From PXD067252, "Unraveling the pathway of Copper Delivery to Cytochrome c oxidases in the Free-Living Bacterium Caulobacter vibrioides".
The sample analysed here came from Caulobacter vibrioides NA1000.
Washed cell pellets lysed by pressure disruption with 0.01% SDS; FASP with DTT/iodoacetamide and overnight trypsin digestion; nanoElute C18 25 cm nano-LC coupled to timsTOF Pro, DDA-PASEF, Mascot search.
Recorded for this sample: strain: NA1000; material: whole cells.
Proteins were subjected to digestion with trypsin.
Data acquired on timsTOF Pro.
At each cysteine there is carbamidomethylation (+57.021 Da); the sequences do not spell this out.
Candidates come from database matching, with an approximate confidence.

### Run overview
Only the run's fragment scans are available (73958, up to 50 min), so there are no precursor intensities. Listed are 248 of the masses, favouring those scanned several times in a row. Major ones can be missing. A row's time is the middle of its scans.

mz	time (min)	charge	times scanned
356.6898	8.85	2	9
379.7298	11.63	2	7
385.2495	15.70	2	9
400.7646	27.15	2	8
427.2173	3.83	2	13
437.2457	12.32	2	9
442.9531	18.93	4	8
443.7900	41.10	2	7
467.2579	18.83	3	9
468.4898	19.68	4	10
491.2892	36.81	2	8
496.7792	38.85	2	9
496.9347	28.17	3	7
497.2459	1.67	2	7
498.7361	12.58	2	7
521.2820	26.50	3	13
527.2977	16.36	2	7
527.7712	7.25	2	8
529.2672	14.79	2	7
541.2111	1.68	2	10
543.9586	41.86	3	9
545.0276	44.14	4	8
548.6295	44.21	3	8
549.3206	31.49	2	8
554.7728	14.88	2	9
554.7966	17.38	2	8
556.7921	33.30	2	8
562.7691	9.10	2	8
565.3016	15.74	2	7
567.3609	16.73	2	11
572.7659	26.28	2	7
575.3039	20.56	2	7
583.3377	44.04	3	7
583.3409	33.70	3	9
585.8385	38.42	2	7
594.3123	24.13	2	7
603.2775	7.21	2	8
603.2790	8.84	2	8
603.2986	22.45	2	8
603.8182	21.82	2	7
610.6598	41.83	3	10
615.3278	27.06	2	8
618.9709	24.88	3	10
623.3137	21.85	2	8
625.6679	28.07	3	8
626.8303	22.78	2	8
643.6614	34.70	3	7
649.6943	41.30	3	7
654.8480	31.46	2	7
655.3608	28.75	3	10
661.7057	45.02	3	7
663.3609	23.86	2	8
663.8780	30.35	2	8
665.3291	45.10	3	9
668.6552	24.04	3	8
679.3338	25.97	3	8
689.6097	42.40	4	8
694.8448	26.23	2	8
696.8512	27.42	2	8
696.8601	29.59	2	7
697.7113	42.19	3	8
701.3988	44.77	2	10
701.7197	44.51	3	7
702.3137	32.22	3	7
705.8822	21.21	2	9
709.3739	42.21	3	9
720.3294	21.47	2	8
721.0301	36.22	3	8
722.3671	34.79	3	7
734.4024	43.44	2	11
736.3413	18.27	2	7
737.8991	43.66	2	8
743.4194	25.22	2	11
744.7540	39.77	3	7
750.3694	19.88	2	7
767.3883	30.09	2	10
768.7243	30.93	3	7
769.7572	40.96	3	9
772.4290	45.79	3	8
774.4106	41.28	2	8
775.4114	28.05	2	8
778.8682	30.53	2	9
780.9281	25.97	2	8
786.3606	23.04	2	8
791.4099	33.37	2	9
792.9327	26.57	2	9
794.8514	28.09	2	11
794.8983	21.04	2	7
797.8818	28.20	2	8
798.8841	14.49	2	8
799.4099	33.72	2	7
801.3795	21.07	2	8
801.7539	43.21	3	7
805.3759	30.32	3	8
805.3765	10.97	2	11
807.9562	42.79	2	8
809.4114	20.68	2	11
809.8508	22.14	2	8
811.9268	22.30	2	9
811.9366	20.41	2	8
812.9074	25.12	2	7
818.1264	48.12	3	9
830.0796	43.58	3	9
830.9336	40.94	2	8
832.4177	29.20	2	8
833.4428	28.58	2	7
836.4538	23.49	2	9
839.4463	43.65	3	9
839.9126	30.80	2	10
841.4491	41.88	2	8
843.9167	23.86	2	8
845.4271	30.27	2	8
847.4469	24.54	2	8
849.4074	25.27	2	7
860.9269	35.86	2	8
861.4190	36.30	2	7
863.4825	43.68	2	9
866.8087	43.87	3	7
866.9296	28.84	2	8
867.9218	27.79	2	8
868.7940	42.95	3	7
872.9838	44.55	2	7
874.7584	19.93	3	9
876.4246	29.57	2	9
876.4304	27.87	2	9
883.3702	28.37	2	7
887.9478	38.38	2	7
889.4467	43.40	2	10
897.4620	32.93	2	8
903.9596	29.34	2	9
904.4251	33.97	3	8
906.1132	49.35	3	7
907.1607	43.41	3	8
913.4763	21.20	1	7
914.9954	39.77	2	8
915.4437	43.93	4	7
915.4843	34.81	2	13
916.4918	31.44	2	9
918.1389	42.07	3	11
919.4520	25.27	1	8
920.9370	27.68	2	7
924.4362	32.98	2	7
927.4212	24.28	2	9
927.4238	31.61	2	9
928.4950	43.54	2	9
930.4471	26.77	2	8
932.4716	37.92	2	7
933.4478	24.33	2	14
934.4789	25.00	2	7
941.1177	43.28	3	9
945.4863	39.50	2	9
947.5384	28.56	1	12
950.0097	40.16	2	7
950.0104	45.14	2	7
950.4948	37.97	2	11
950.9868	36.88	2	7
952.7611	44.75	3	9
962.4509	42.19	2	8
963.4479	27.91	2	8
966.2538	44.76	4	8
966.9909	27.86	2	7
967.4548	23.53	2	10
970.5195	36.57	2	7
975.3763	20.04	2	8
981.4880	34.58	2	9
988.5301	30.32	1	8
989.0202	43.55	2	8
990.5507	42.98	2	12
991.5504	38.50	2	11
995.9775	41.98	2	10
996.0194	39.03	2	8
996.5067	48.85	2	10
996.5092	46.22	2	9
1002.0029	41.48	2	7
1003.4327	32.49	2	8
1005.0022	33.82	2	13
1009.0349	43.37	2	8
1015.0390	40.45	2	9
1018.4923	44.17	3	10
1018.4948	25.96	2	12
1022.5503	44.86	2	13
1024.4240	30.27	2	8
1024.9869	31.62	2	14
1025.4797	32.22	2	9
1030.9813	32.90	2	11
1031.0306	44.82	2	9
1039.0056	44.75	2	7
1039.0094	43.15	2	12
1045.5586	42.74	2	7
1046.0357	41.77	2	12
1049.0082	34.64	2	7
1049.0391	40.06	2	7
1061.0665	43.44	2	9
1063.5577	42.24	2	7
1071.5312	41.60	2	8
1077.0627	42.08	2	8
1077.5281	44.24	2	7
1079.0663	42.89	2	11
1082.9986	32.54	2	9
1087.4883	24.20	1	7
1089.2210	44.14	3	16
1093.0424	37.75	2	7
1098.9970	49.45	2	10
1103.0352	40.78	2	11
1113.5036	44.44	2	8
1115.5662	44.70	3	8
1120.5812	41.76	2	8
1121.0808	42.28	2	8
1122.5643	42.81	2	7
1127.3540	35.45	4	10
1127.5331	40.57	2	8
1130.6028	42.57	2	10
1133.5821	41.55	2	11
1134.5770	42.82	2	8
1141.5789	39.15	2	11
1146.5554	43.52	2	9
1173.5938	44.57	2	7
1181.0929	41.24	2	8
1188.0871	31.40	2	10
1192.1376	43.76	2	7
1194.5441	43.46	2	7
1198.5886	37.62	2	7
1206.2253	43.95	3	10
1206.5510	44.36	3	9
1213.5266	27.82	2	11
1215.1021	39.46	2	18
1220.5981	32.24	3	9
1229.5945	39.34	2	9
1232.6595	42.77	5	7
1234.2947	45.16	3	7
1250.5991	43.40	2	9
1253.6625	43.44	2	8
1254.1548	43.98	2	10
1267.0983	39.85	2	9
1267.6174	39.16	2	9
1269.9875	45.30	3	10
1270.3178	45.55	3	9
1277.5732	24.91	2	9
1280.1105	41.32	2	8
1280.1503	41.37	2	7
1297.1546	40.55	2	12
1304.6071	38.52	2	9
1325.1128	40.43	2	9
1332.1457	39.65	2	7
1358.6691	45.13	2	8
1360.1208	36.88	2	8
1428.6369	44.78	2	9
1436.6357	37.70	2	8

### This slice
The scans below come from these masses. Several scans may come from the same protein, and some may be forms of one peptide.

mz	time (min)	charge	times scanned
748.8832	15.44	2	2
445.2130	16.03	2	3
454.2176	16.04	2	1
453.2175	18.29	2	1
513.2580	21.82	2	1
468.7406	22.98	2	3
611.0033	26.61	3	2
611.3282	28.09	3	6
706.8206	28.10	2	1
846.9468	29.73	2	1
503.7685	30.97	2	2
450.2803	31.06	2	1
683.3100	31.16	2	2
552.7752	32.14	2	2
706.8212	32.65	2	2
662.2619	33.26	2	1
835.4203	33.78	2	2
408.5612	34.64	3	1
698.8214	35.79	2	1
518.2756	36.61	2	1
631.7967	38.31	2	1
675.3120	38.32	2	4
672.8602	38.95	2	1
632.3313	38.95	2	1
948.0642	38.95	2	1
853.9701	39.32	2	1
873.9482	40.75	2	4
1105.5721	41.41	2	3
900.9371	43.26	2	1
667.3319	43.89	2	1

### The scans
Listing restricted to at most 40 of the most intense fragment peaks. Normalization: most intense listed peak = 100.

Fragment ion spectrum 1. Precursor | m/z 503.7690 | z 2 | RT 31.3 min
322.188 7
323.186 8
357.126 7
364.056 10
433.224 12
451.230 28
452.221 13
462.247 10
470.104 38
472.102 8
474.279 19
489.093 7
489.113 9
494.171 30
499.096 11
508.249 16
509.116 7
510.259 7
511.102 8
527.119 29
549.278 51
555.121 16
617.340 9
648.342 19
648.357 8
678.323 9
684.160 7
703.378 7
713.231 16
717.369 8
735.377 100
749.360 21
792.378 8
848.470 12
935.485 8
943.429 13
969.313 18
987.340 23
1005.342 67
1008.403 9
Candidate peptides:
* ASISVSWTR 99%
From: TetR family transcriptional regulator (CCNA_00769, A0A0H3C4K4)
Fragment matches:
462.25	y3
549.28	y4
648.34	y5
717.37	y6-H2O
735.38	y6
848.47	y7
935.49	y8

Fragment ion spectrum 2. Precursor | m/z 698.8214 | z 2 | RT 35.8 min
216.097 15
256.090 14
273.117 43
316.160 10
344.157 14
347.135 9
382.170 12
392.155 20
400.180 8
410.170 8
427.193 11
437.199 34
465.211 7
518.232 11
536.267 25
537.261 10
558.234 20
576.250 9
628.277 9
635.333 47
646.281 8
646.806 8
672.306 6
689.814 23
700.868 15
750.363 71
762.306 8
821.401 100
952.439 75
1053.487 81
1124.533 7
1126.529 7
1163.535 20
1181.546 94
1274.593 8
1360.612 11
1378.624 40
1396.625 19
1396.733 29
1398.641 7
Candidate peptides:
* SQGATMADVVMMR 99%
From: Endoribonuclease L-PSP (CCNA_01143, A0A0H3C8R2)
Fragment matches:
216.10	b2
256.09	b3-NH3
273.12	b3
316.16	a4
344.16	b4
427.19	b5-H2O
437.20	y3
536.27	y4
558.23	b6-H2O
576.25	b6
635.33	y5
689.81	precursor-H2O^2+
750.36	y6
762.31	b8
821.40	y7
952.44	y8
1053.49	y9
1124.53	y10
1163.54	y11-H2O
1181.55	y11

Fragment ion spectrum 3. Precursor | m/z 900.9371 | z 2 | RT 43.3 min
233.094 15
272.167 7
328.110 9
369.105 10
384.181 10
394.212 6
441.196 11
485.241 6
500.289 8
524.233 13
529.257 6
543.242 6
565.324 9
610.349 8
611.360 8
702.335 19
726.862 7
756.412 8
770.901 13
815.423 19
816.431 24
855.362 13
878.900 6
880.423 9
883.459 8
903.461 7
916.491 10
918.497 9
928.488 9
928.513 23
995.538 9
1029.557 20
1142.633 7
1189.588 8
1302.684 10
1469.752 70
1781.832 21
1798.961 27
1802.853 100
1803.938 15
Candidate peptides:
* EMAPDDLTILSDDLPR 99%
From: Transcriptional regulator CztR (cztR, A0A0H3CDL3)
Fragment matches:
233.09	a2
272.17	y2
441.20	internal-PDDL
500.29	y4
702.34	y6
726.86	y13-NH3^2+
770.90	y14^2+
815.42	y7
855.36	b8-H2O
928.51	y8
1029.56	y9
1142.63	y10
1469.75	y13

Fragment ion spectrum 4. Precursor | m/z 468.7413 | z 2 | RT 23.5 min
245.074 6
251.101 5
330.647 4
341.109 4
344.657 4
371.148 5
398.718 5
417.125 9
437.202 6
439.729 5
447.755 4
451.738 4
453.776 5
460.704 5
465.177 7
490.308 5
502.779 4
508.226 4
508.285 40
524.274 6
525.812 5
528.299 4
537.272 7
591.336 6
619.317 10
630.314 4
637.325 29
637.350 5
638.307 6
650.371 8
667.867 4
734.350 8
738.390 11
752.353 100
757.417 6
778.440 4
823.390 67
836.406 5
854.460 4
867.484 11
Candidate peptides:
* LADEGYIR 99%
From: Small ribosomal subunit protein uS8 (rpsH, B8H4E8)
Fragment matches:
245.07	internal-DE
508.29	y4
619.32	y5-H2O
637.33	y5
734.35	y6-H2O
752.35	y6
823.39	y7

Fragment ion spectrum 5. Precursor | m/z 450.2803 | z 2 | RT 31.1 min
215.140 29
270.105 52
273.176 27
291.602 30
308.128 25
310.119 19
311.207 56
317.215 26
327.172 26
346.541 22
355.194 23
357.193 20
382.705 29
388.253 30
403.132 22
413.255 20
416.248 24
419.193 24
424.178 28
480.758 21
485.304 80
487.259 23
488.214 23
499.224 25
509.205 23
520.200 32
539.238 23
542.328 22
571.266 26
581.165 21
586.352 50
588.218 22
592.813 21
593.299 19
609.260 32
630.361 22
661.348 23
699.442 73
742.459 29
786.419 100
Candidate peptides:
* SLITPAGIK 99%
From: Beta-lactamase class C family protein (CCNA_00255, A0A0H3C4U3)
Fragment matches:
317.22	y3
388.25	y4
485.30	y5
586.35	y6
699.44	y7

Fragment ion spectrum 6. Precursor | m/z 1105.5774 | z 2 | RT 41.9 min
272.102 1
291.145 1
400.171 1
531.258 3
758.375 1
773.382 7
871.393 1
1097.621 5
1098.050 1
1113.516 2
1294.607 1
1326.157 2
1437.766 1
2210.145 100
Candidate peptides:
* CKELLEPQDPQEALLSALR 60%
From: Uncharacterized protein (CCNA_00478, A0A0H3C6Y3), if the peptide is right
Fragment matches:
272.10	b2-NH3
531.26	b4
773.38	b6
1097.62	y10
1113.52	b9
1437.77	y13
2210.15	precursor

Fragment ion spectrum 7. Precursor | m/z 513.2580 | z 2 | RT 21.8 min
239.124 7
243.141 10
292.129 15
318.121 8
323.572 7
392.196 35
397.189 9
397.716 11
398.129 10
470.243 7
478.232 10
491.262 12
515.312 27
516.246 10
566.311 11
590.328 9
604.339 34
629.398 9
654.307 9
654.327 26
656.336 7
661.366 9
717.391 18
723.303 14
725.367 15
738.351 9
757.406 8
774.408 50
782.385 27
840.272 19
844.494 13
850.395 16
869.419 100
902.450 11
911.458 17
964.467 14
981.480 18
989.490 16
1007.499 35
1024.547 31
Candidate peptides:
* GVSGAYVMNK 99%
From: Beta-lactamase class C family protein (CCNA_00255, A0A0H3C4U3)
Fragment matches:
292.13	internal-GAY
392.20	y3
491.26	y4
654.33	y5
725.37	y6
782.39	y7
869.42	y8

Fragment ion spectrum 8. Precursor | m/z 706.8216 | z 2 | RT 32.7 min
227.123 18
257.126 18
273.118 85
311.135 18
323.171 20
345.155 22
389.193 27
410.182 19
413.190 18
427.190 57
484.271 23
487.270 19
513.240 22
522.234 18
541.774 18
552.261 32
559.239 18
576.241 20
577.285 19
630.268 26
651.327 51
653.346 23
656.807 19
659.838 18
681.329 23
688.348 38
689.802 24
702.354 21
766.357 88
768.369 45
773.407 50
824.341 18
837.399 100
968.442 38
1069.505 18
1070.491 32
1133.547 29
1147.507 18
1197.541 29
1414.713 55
Relative to scan 2, this peptide measures about 16.00 Da heavier. Shared peaks include that scan's b3 and b6. Shifted by that mass: scan 2's y4 to 552.26, y5 to 651.33, y6 to 766.36, y7 to 837.40, y8 to 968.44.
Candidate peptides:
* SQGATMADVVM[+15.9949]MR 55%
* SQGATMADVVMM[+15.9949]R 40%
Same sequence; the site is what is uncertain.
From: Endoribonuclease L-PSP (CCNA_01143, A0A0H3C8R2)
Fragment matches, assuming the first:
257.13	internal-QGA
273.12	b3
389.19	y3-CH4SO
427.19	b5-H2O
552.26	y4
576.24	b6
630.27	b7-NH3
651.33	y5
702.35	y6-CH4SO
766.36	y6
837.40	y7
968.44	y8
1069.51	y9
1133.55	y11-CH4SO
1197.54	y11

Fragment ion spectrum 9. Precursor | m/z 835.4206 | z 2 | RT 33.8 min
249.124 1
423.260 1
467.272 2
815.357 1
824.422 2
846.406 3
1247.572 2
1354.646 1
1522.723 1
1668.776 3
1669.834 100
Candidate peptides:
* GGRPVTYDWSGAYLK 60%
From: Uncharacterized protein (CCNA_00478, A0A0H3C6Y3), if the peptide is right
Fragment matches:
423.26	y3
467.27	b5
824.42	y7
846.41	b8
1247.57	b12
1669.83	precursor

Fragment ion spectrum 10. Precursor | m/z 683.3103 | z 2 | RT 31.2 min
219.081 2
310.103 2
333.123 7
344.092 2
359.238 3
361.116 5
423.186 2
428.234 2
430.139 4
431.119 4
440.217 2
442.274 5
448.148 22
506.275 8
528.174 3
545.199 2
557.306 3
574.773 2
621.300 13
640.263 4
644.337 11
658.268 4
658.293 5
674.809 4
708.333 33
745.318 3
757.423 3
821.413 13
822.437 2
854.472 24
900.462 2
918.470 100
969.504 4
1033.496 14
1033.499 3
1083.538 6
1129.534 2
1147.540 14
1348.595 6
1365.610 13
Candidate peptides:
* SMNDPLSDM[+15.9949]IAR 99%
From: Small ribosomal subunit protein uS8 (rpsH, B8H4E8)
Fragment matches:
219.08	b2
333.12	b3
359.24	y3
361.12	internal-MND
430.14	b4-H2O
431.12	b4-NH3
440.22	internal-NDPL
442.27	y4-CH4SO
448.15	b4
506.28	y4
528.17	b5-NH3
545.20	b5
557.31	y5-CH4SO
621.30	y5
644.34	y6-CH4SO
658.29	b6
708.33	y6
745.32	b7
757.42	y7-CH4SO
821.41	y7
854.47	y8-CH4SO
900.46	y8-H2O
918.47	y8
969.50	y9-CH4SO
1033.50	y9
1083.54	y10-CH4SO
1129.53	y10-H2O
1147.54	y10
1365.61	precursor

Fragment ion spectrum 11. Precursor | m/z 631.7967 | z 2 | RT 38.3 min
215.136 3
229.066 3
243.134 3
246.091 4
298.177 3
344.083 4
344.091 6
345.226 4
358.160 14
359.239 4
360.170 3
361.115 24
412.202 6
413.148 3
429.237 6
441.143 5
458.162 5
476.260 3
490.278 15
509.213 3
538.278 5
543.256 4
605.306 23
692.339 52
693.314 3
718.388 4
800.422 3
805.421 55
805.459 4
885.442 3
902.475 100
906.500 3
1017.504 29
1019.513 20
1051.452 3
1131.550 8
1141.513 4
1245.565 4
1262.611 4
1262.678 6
Candidate peptides:
* MNDPLSDMIAR 99%
From: Small ribosomal subunit protein uS8 (rpsH, B8H4E8)
Fragment matches:
229.07	b2-NH3
246.09	b2
298.18	internal-PLS
344.09	b3-NH3
359.24	y3
361.12	b3
441.14	b4-NH3
490.28	y4
605.31	y5
692.34	y6
805.42	y7
885.44	y8-NH3
902.48	y8
1017.50	y9
1131.55	y10

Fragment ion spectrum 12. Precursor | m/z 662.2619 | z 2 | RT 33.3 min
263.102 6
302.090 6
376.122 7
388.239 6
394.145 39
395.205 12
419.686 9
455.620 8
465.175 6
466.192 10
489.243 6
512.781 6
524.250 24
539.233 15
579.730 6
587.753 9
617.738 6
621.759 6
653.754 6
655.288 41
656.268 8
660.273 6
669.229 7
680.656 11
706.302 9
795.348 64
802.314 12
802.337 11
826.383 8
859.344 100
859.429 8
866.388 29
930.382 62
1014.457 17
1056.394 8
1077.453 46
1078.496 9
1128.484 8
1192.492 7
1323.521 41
Candidate peptides:
* MDFAGM[+15.9949]MEGYR 98%
From: Endoribonuclease L-PSP (CCNA_01143, A0A0H3C8R2)
Fragment matches:
263.10	internal-DF
394.15	b3
395.21	y3
465.18	b4
524.25	y4
539.23	y9^2+
653.75	precursor-NH3^2+
655.29	y5
669.23	b6
795.35	y7-CH4SO
802.31	y6
859.34	y7
866.39	y8-CH4SO
930.38	y8
1077.45	y9
1128.48	y10-CH4SO
1192.49	y10
1323.52	precursor

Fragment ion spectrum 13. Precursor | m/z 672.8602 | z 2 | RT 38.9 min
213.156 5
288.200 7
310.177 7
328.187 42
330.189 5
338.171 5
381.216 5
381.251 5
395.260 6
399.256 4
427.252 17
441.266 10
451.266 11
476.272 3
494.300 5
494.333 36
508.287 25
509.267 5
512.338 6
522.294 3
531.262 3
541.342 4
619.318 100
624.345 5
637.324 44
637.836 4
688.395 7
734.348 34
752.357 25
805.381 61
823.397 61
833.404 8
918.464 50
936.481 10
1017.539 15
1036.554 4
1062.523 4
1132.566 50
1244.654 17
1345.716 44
Candidate peptides: unknown

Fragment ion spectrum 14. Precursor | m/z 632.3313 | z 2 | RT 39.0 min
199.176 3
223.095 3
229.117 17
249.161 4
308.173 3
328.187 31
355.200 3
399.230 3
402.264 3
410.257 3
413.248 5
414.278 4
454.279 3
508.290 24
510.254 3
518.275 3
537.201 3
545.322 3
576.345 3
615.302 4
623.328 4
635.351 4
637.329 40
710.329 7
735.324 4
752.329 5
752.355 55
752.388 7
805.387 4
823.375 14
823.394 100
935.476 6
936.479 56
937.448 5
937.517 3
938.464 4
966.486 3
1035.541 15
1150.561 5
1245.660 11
Against scan 4, this peptide measures about 327.18 Da heavier. The peaks in common include that scan's y4, y5, y6 and y7.
Candidate peptides:
* LDVLADEGYIR 99%
From: Small ribosomal subunit protein uS8 (rpsH, B8H4E8)
Fragment matches:
229.12	b2
328.19	b3
508.29	y4
518.28	y9^2+
623.33	precursor-H2O^2+
637.33	y5
735.32	y6-NH3
752.36	y6
805.39	y7-H2O
823.39	y7
936.48	y8
1035.54	y9
1150.56	y10

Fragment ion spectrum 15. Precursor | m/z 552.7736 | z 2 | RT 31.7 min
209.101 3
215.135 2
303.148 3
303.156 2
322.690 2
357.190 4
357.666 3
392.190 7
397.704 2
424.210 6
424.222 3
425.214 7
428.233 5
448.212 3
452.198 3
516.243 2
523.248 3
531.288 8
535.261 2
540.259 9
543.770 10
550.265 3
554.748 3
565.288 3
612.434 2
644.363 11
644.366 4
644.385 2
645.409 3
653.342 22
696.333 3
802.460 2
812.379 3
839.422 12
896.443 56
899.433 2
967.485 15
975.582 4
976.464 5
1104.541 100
Candidate peptides:
* HAGWLMAYR 99%
From: Uncharacterized protein (CCNA_00478, A0A0H3C6Y3)
Fragment matches:
209.10	b2
357.19	internal-GWL
392.19	y3-NH3
540.26	y4
543.77	precursor-H2O^2+
565.29	b5
653.34	y5
696.33	b6
839.42	y6
896.44	y7
967.49	y8
1104.54	precursor

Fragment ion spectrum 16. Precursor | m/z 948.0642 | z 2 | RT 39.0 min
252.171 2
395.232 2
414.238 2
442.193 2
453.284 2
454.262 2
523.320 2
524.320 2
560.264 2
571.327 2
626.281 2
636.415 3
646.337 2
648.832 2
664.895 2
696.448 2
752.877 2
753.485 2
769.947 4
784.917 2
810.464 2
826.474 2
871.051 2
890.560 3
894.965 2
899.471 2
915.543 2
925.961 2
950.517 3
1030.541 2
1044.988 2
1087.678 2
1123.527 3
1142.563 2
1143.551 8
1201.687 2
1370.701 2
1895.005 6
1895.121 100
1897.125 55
Candidate peptides:
* DLKPIKN[+0.9840]GLGISILSTPK 50%
From: Small ribosomal subunit protein uS8 (rpsH, B8H4E8), if the peptide is right
Fragment matches:
414.24	y4-H2O
454.26	b4
664.90	y13^2+
769.95	y15^2+
810.46	b7
826.47	b16^2+
890.56	y17^2+
915.54	y9

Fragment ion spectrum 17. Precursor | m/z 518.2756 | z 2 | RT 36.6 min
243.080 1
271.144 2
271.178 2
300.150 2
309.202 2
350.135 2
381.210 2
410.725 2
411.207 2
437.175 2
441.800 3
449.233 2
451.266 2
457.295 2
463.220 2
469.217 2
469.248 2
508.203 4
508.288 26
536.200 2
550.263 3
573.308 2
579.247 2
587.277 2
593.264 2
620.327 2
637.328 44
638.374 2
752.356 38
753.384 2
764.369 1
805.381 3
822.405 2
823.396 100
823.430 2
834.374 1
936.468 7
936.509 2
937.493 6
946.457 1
Relative to scan 4, the neutral mass is about 99.07 Da heavier. Shared peaks include scan 4's y4, y5, y6 and y7.
Candidate peptides:
* VLADEGYIR 99%
From: Small ribosomal subunit protein uS8 (rpsH, B8H4E8)
Fragment matches:
271.18	y2-NH3
350.14	internal-EGY
381.21	b4-H2O
451.27	y3
463.22	internal-EGYI
508.29	y4
637.33	y5
752.36	y6
805.38	y7-H2O
823.40	y7
936.47	y8

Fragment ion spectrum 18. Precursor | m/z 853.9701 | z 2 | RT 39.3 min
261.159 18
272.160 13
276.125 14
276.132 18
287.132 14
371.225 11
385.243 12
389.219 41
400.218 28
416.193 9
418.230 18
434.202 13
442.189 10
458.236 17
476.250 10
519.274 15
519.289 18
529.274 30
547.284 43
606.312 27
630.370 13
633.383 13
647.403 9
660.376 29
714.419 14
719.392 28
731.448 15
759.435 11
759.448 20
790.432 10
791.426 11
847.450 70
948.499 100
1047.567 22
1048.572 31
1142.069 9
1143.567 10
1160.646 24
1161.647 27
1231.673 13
Candidate peptides:
* LFQSALVTGALSTEAAK 99%
From: Histidine ammonia-lyase (hutH, B8H2S1)
Fragment matches:
261.16	b2
272.16	y3-NH3
276.13	internal-FQ
287.13	internal-QSA
371.23	internal-SALV
385.24	internal-ALVT
389.22	b3
400.22	y4-H2O
418.23	y4
434.20	internal-FQSA
458.24	b4-H2O
476.25	b4
519.27	y5
519.29	a5
529.27	b5-H2O
547.28	b5
606.31	y6
660.38	b6
719.39	y7
731.45	a7
759.44	b7
790.43	y8
847.45	y9
948.50	y10
1047.57	y11
1160.65	y12
1161.65	y12 13C
1231.67	y13

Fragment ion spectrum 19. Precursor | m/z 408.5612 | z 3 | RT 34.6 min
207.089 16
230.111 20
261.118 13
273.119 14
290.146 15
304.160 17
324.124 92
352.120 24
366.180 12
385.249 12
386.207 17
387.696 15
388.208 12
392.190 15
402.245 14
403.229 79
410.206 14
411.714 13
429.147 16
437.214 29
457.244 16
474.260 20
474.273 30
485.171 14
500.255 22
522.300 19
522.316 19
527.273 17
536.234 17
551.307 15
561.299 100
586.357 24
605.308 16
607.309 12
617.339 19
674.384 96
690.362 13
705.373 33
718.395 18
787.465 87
Candidate peptides:
* LADHILSALDR 99%
From: Transcriptional regulator CztR (cztR, A0A0H3CDL3)
Fragment matches:
273.12	y2-NH3
290.15	y2
366.18	internal-DHI
386.21	y3-NH3
403.23	y3
437.21	b4
457.24	y4-NH3
474.27	y4
561.30	y5
674.38	y6
787.47	y7

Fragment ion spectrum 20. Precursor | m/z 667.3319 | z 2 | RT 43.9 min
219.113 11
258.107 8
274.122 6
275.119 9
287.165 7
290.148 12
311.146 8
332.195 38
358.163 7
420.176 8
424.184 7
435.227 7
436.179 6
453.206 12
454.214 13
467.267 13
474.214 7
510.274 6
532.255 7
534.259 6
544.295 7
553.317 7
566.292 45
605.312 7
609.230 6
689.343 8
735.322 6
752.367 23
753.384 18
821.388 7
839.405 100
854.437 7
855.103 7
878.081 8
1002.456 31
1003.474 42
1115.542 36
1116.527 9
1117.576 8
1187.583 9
Candidate peptides:
* FALYSWIYDR 99%
From: Uncharacterized protein (CCNA_00478, A0A0H3C6Y3)
Fragment matches:
219.11	b2
290.15	y2
332.20	b3
436.18	y3-NH3
453.21	y3
566.29	y4
752.37	y5
821.39	y6-H2O
839.41	y6
1002.46	y7
1115.54	y8

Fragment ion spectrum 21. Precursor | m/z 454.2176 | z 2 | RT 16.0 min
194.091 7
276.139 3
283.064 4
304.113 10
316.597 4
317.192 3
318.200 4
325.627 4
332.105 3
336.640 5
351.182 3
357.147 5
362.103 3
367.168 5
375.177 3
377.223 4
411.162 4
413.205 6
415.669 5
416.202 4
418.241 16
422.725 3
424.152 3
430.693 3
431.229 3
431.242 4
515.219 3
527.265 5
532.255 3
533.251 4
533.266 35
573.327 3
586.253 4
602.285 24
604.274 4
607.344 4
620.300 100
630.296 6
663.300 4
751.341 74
Candidate peptides:
* GVMSDTAAR 99%
From: Small ribosomal subunit protein uS8 (rpsH, B8H4E8)
Fragment matches:
304.11	internal-SDT
317.19	y3
367.17	y7-H2O^2+
418.24	y4
533.27	y5
602.29	y6-H2O
620.30	y6
751.34	y7

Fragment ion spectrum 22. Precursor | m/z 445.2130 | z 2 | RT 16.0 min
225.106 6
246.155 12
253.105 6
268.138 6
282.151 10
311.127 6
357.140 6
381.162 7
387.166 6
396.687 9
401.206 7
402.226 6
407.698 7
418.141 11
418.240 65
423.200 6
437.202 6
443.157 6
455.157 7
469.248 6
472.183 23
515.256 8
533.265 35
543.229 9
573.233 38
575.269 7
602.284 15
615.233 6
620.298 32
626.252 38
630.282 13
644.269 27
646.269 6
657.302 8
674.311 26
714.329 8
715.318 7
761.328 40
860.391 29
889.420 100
Against scan 21, the neutral mass is about 18.01 Da lighter. Shared peaks include scan 21's y4 and y5. Moved by the same mass: scan 21's y6 to 602.28.
Candidate peptides:
* GVMS[-18.0106]DTAAR 55%
From: Small ribosomal subunit protein uS8 (rpsH, B8H4E8), if the peptide is right
Fragment matches:
246.16	y2
357.14	internal-S[-18.0106]DTA
407.70	y8-H2O^2+
418.24	y4
472.18	b5
515.26	y5-H2O
533.27	y5
573.23	b6
602.28	y6
626.25	b7-H2O
644.27	b7
889.42	precursor

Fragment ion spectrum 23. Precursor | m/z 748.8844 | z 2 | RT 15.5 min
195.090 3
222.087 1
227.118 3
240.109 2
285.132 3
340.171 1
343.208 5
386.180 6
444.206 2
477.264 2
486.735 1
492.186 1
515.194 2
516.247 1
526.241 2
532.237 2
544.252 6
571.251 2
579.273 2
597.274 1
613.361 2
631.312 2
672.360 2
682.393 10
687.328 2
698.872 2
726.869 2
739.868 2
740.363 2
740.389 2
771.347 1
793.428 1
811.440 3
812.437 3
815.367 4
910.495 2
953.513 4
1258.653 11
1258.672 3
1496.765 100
Candidate peptides:
* THFGTAAQ[+0.9840]PNKPAR 90%
From: Endoribonuclease L-PSP (CCNA_01143, A0A0H3C8R2)
Fragment matches:
343.21	y3
386.18	b3
477.26	y9^2+
526.24	b5-H2O
544.25	b5
597.27	b6-H2O
682.39	y6
739.87	precursor-H2O^2+
740.36	precursor-NH3^2+
811.44	y7
812.44	y7 13C
815.37	b8
953.51	y9
1258.65	y12
1496.77	precursor

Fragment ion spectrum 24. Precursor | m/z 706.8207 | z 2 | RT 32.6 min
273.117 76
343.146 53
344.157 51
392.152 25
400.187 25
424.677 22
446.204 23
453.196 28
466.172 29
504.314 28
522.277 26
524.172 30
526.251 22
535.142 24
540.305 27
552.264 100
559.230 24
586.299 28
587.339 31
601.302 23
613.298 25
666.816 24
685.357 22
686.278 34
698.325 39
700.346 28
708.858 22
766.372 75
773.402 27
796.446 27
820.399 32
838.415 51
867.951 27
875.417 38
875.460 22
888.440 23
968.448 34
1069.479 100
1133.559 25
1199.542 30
Relative to scan 2, the neutral mass is about 16.00 Da heavier. The peaks in common include scan 2's b3 and b4. Moved by the same mass: scan 2's y3 to 453.20, y4 to 552.26, y6 to 766.37, y8 to 968.45, y9 to 1069.48.
Candidate peptides:
* SQGATMADVVMM[+15.9949]R 60%
* SQGATMADVVM[+15.9949]MR 40%
Same sequence; the site is what is uncertain.
From: Endoribonuclease L-PSP (CCNA_01143, A0A0H3C8R2)
Fragment matches, assuming the first:
273.12	b3
344.16	b4
453.20	y3
552.26	y4
587.34	y5-CH4SO
766.37	y6
773.40	y7-CH4SO
968.45	y8
1069.48	y9

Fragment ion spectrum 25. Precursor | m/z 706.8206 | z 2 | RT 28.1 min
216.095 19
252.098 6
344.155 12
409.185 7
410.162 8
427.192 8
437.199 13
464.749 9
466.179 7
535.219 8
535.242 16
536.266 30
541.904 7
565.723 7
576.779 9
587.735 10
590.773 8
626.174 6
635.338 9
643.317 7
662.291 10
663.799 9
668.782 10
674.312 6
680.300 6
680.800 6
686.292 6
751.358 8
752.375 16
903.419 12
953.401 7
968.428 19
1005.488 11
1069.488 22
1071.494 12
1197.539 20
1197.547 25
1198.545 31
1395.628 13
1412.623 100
Against scan 2, the neutral mass is about 16.00 Da heavier. The peaks in common include scan 2's b2, b4, y3, y4 and y5. Moved by the same mass: scan 2's y8 to 968.43, y9 to 1069.49, y11 to 1197.54.
Candidate peptides:
* SQGATM[+15.9949]ADVVMMR 99%
From: Endoribonuclease L-PSP (CCNA_01143, A0A0H3C8R2)
Fragment matches:
216.10	b2
344.16	b4
427.19	b5-H2O
437.20	y3
535.24	y9^2+
536.27	y4
590.77	y11-NH3^2+
635.34	y5
968.43	y8
1005.49	y9-CH4SO
1069.49	y9
1197.54	y11
1412.62	precursor

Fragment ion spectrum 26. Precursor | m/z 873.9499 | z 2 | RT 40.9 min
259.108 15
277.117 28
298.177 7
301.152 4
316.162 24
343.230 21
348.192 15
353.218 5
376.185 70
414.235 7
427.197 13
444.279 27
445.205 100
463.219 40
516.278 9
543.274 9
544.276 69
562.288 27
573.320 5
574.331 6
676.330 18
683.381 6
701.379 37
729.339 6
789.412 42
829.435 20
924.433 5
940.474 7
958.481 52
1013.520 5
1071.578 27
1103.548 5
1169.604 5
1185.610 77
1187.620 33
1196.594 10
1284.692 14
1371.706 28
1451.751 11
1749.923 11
Candidate peptides:
* [+42.0106]-SFVSVNIEQGAETPVK 99%
From: TetR family transcriptional regulator (CCNA_00769, A0A0H3C4K4)
Fragment matches:
259.11	b2-H2O
277.12	b2
298.18	internal-TPV
301.15	internal-SVN
343.23	y3
348.19	a3
376.19	b3
414.24	internal-SVNI
444.28	y4
445.21	b4-H2O
463.22	b4
544.28	b5-H2O
562.29	b5
573.32	y5
676.33	b6
683.38	y7-H2O
701.38	y7
789.41	b7
829.44	y8
940.47	y9-H2O
958.48	y9
1071.58	y10
1103.55	b10
1185.61	y11
1284.69	y12
1371.71	y13

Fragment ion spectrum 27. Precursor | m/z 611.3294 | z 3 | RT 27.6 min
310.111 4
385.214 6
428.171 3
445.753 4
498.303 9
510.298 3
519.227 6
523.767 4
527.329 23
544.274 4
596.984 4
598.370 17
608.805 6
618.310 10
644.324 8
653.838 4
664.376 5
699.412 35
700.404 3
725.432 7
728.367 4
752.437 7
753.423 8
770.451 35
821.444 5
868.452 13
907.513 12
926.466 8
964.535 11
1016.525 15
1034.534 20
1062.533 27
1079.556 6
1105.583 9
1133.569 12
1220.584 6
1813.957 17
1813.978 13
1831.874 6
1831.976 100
Candidate peptides:
* RVEIPSAN[+0.9840]GHATAPALAR 99%
From: Beta-lactamase class C family protein (CCNA_00255, A0A0H3C4U3)
Fragment matches:
310.11	internal-N[+0.9840]GH
385.21	b3
498.30	b4
510.30	y5-NH3
527.33	y5
598.37	y6
608.81	b12-H2O^2+
644.32	b13-H2O^2+
664.38	b6-H2O
699.41	y7
725.43	a7
728.37	b15-H2O^2+
752.44	y8-H2O
753.42	b7
770.45	y8
868.45	b8
907.51	y9
964.54	y10
1034.53	a10
1062.53	b10
1079.56	y11
1133.57	b11
1831.98	precursor

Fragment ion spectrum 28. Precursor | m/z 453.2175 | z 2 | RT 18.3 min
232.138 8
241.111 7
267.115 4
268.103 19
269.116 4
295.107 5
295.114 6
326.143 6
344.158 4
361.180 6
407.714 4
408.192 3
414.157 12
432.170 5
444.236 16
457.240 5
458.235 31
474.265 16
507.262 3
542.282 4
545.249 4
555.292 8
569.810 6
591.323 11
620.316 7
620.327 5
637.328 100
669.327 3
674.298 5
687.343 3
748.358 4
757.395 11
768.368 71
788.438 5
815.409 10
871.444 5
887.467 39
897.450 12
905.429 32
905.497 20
Candidate peptides:
* HMYLEGR 99%
From: Uncharacterized protein (CCNA_00478, A0A0H3C6Y3)
Fragment matches:
232.14	y2
241.11	a2
344.16	y3-NH3
361.18	y3
408.19	internal-MYL
414.16	b3-H2O
432.17	b3
457.24	y4-NH3
474.27	y4
545.25	b4
620.32	y5-NH3
637.33	y5
674.30	b5
768.37	y6
905.43	precursor

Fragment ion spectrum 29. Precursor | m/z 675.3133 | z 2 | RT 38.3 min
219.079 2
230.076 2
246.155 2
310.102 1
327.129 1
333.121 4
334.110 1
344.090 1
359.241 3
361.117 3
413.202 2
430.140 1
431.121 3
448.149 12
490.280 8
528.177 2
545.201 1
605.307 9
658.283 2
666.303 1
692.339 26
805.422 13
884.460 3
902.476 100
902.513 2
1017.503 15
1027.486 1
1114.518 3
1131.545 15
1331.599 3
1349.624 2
Against scan 10, the neutral mass is about 15.99 Da lighter. Shared peaks include scan 10's b2, b3, b4, b5, b6 and y3. Moved by the same mass: that scan's y4 to 490.28, y5 to 605.31, y6 to 692.34, y7 to 805.42, y8 to 902.48.
Candidate peptides:
* SMNDPLSDMIAR 99%
From: Small ribosomal subunit protein uS8 (rpsH, B8H4E8)
Fragment matches:
219.08	b2
230.08	internal-ND
246.16	y2
327.13	internal-NDP
333.12	b3
359.24	y3
361.12	internal-MND
413.20	internal-DPLS
430.14	b4-H2O
431.12	b4-NH3
448.15	b4
490.28	y4
528.18	b5-NH3
545.20	b5
605.31	y5
658.28	b6
666.30	precursor-H2O^2+
692.34	y6
805.42	y7
884.46	y8-H2O
902.48	y8
1017.50	y9
1114.52	y10-NH3
1131.55	y10
1349.62	precursor

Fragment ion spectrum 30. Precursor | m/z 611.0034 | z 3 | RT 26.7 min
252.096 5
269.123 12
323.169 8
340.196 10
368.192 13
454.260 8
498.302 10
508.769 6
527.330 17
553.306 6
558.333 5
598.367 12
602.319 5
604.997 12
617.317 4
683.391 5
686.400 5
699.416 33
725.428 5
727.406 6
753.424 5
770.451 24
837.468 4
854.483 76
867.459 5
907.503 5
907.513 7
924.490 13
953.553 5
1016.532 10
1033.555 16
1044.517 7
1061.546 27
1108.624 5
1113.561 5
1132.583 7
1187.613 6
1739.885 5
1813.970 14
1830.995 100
Against scan 27, the neutral mass is about 0.98 Da lighter. Shared peaks include that scan's b4, b7, y5, y6, y7, y8 and y9. Moved by the same mass: scan 27's b8 to 867.46, b10 to 1061.55, b11 to 1132.58.
Candidate peptides:
* RVEIPSANGHATAPALAR 90%
From: Beta-lactamase class C family protein (CCNA_00255, A0A0H3C4U3)
Fragment matches:
368.19	b3-NH3
454.26	y9^2+
498.30	b4
527.33	y5
598.37	y6
605.00	precursor-H2O^3+
617.32	b12^2+
699.42	y7
725.43	a7
753.42	b7
770.45	y8
867.46	b8
907.51	y9
924.49	b9
1033.56	a10
1044.52	b10-NH3
1061.55	b10
1132.58	b11
1831.00	precursor
Probably co-isolated: NPGVPAQGLNVR, 2+, precursor 611.34. Ions: b3 269.12, y5 558.33, y8 854.48, y9 953.55

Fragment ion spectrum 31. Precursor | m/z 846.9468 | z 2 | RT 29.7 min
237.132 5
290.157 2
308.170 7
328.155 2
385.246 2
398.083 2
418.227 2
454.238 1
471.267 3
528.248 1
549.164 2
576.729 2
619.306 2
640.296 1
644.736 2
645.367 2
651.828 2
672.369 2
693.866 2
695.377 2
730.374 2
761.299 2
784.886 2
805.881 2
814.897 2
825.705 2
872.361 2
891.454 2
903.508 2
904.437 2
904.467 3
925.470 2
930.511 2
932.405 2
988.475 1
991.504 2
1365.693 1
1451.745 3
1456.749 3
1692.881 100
Candidate peptides:
* HVAPTEQGAAFLPQAR 90%
From: Transcriptional regulator CztR (cztR, A0A0H3CDL3)
Fragment matches:
237.13	b2
290.16	b3-H2O
308.17	b3
454.24	y4-NH3
471.27	y4
651.83	b13-NH3^2+
930.51	y9
1456.75	y14
1692.88	precursor

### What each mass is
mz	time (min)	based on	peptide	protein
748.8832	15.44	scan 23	THFGTAAQ[+0.9840]PNKPAR	Endoribonuclease L-PSP (A0A0H3C8R2)
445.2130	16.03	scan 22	GVMS[-18.0106]DTAAR (uncertain)	rpsH, if the peptide is right
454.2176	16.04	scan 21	GVMSDTAAR	rpsH
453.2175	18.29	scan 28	HMYLEGR	Uncharacterized protein (A0A0H3C6Y3)
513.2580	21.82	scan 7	GVSGAYVMNK	Beta-lactamase class C family protein (A0A0H3C4U3)
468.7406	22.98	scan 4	LADEGYIR	rpsH
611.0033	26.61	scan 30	RVEIPSANGHATAPALAR	Beta-lactamase class C family protein (A0A0H3C4U3)
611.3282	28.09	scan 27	RVEIPSAN[+0.9840]GHATAPALAR	Beta-lactamase class C family protein (A0A0H3C4U3)
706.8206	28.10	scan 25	SQGATM[+15.9949]ADVVMMR	Endoribonuclease L-PSP (A0A0H3C8R2)
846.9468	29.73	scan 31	HVAPTEQGAAFLPQAR	cztR
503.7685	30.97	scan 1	ASISVSWTR	TetR family transcriptional regulator (A0A0H3C4K4)
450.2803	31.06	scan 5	SLITPAGIK	Beta-lactamase class C family protein (A0A0H3C4U3)
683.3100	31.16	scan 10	SMNDPLSDM[+15.9949]IAR	rpsH
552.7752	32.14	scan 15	HAGWLMAYR	Uncharacterized protein (A0A0H3C6Y3)
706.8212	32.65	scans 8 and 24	SQGATMADVVMM[+15.9949]R (site uncertain)	Endoribonuclease L-PSP (A0A0H3C8R2)
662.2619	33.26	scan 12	MDFAGM[+15.9949]MEGYR	Endoribonuclease L-PSP (A0A0H3C8R2)
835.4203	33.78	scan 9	GGRPVTYDWSGAYLK (uncertain)	Uncharacterized protein (A0A0H3C6Y3), if the peptide is right
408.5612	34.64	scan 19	LADHILSALDR	cztR
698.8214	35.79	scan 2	SQGATMADVVMMR	Endoribonuclease L-PSP (A0A0H3C8R2)
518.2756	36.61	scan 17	VLADEGYIR	rpsH
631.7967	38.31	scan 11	MNDPLSDMIAR	rpsH
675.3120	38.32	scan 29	SMNDPLSDMIAR	rpsH
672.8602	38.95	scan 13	no label	-
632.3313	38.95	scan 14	LDVLADEGYIR	rpsH
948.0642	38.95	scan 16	DLKPIKN[+0.9840]GLGISILSTPK (only a guess)	rpsH, if the peptide is right
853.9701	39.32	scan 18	LFQSALVTGALSTEAAK	hutH
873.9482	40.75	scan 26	[+42.0106]-SFVSVNIEQGAETPVK	TetR family transcriptional regulator (A0A0H3C4K4)
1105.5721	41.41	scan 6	CKELLEPQDPQEALLSALR (uncertain)	Uncharacterized protein (A0A0H3C6Y3), if the peptide is right
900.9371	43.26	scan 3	EMAPDDLTILSDDLPR	cztR
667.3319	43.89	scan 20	FALYSWIYDR	Uncharacterized protein (A0A0H3C6Y3)

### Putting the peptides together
- Scans 1 and 26: 2 peptides of TetR family transcriptional regulator (CCNA_00769, A0A0H3C4K4). These scans cover residues 2-17 and 124-132 of its 215 residues.
- Scans 2, 8, 12, 23, 24 and 25: 3 peptides of Endoribonuclease L-PSP (CCNA_01143, A0A0H3C8R2). These scans cover residues 86-98 and 111-135 of its 160 residues.
- Scans 3, 19 and 31: 3 peptides of Transcriptional regulator CztR (cztR, A0A0H3CDL3). These scans cover residues 60-75, 238-253 and 275-285 of its 301 residues.
- Scans 4, 10, 11, 14, 17, 21 and 29: 6 peptides of Small ribosomal subunit protein uS8 (rpsH, B8H4E8). These scans cover residues 2-13, 37-47 and 111-119 of its 132 residues. Scans 16 and 22 may belong here too.
- Scans 5, 7, 27 and 30: 3 peptides of Beta-lactamase class C family protein (CCNA_00255, A0A0H3C4U3). These scans cover residues 246-263, 278-286 and 343-352 of its 374 residues.
- Scans 15, 20 and 28: 3 peptides of Uncharacterized protein (CCNA_00478, A0A0H3C6Y3). These scans cover residues 72-80, 116-125 and 188-194 of its 245 residues. Scans 6 and 9 may belong here too.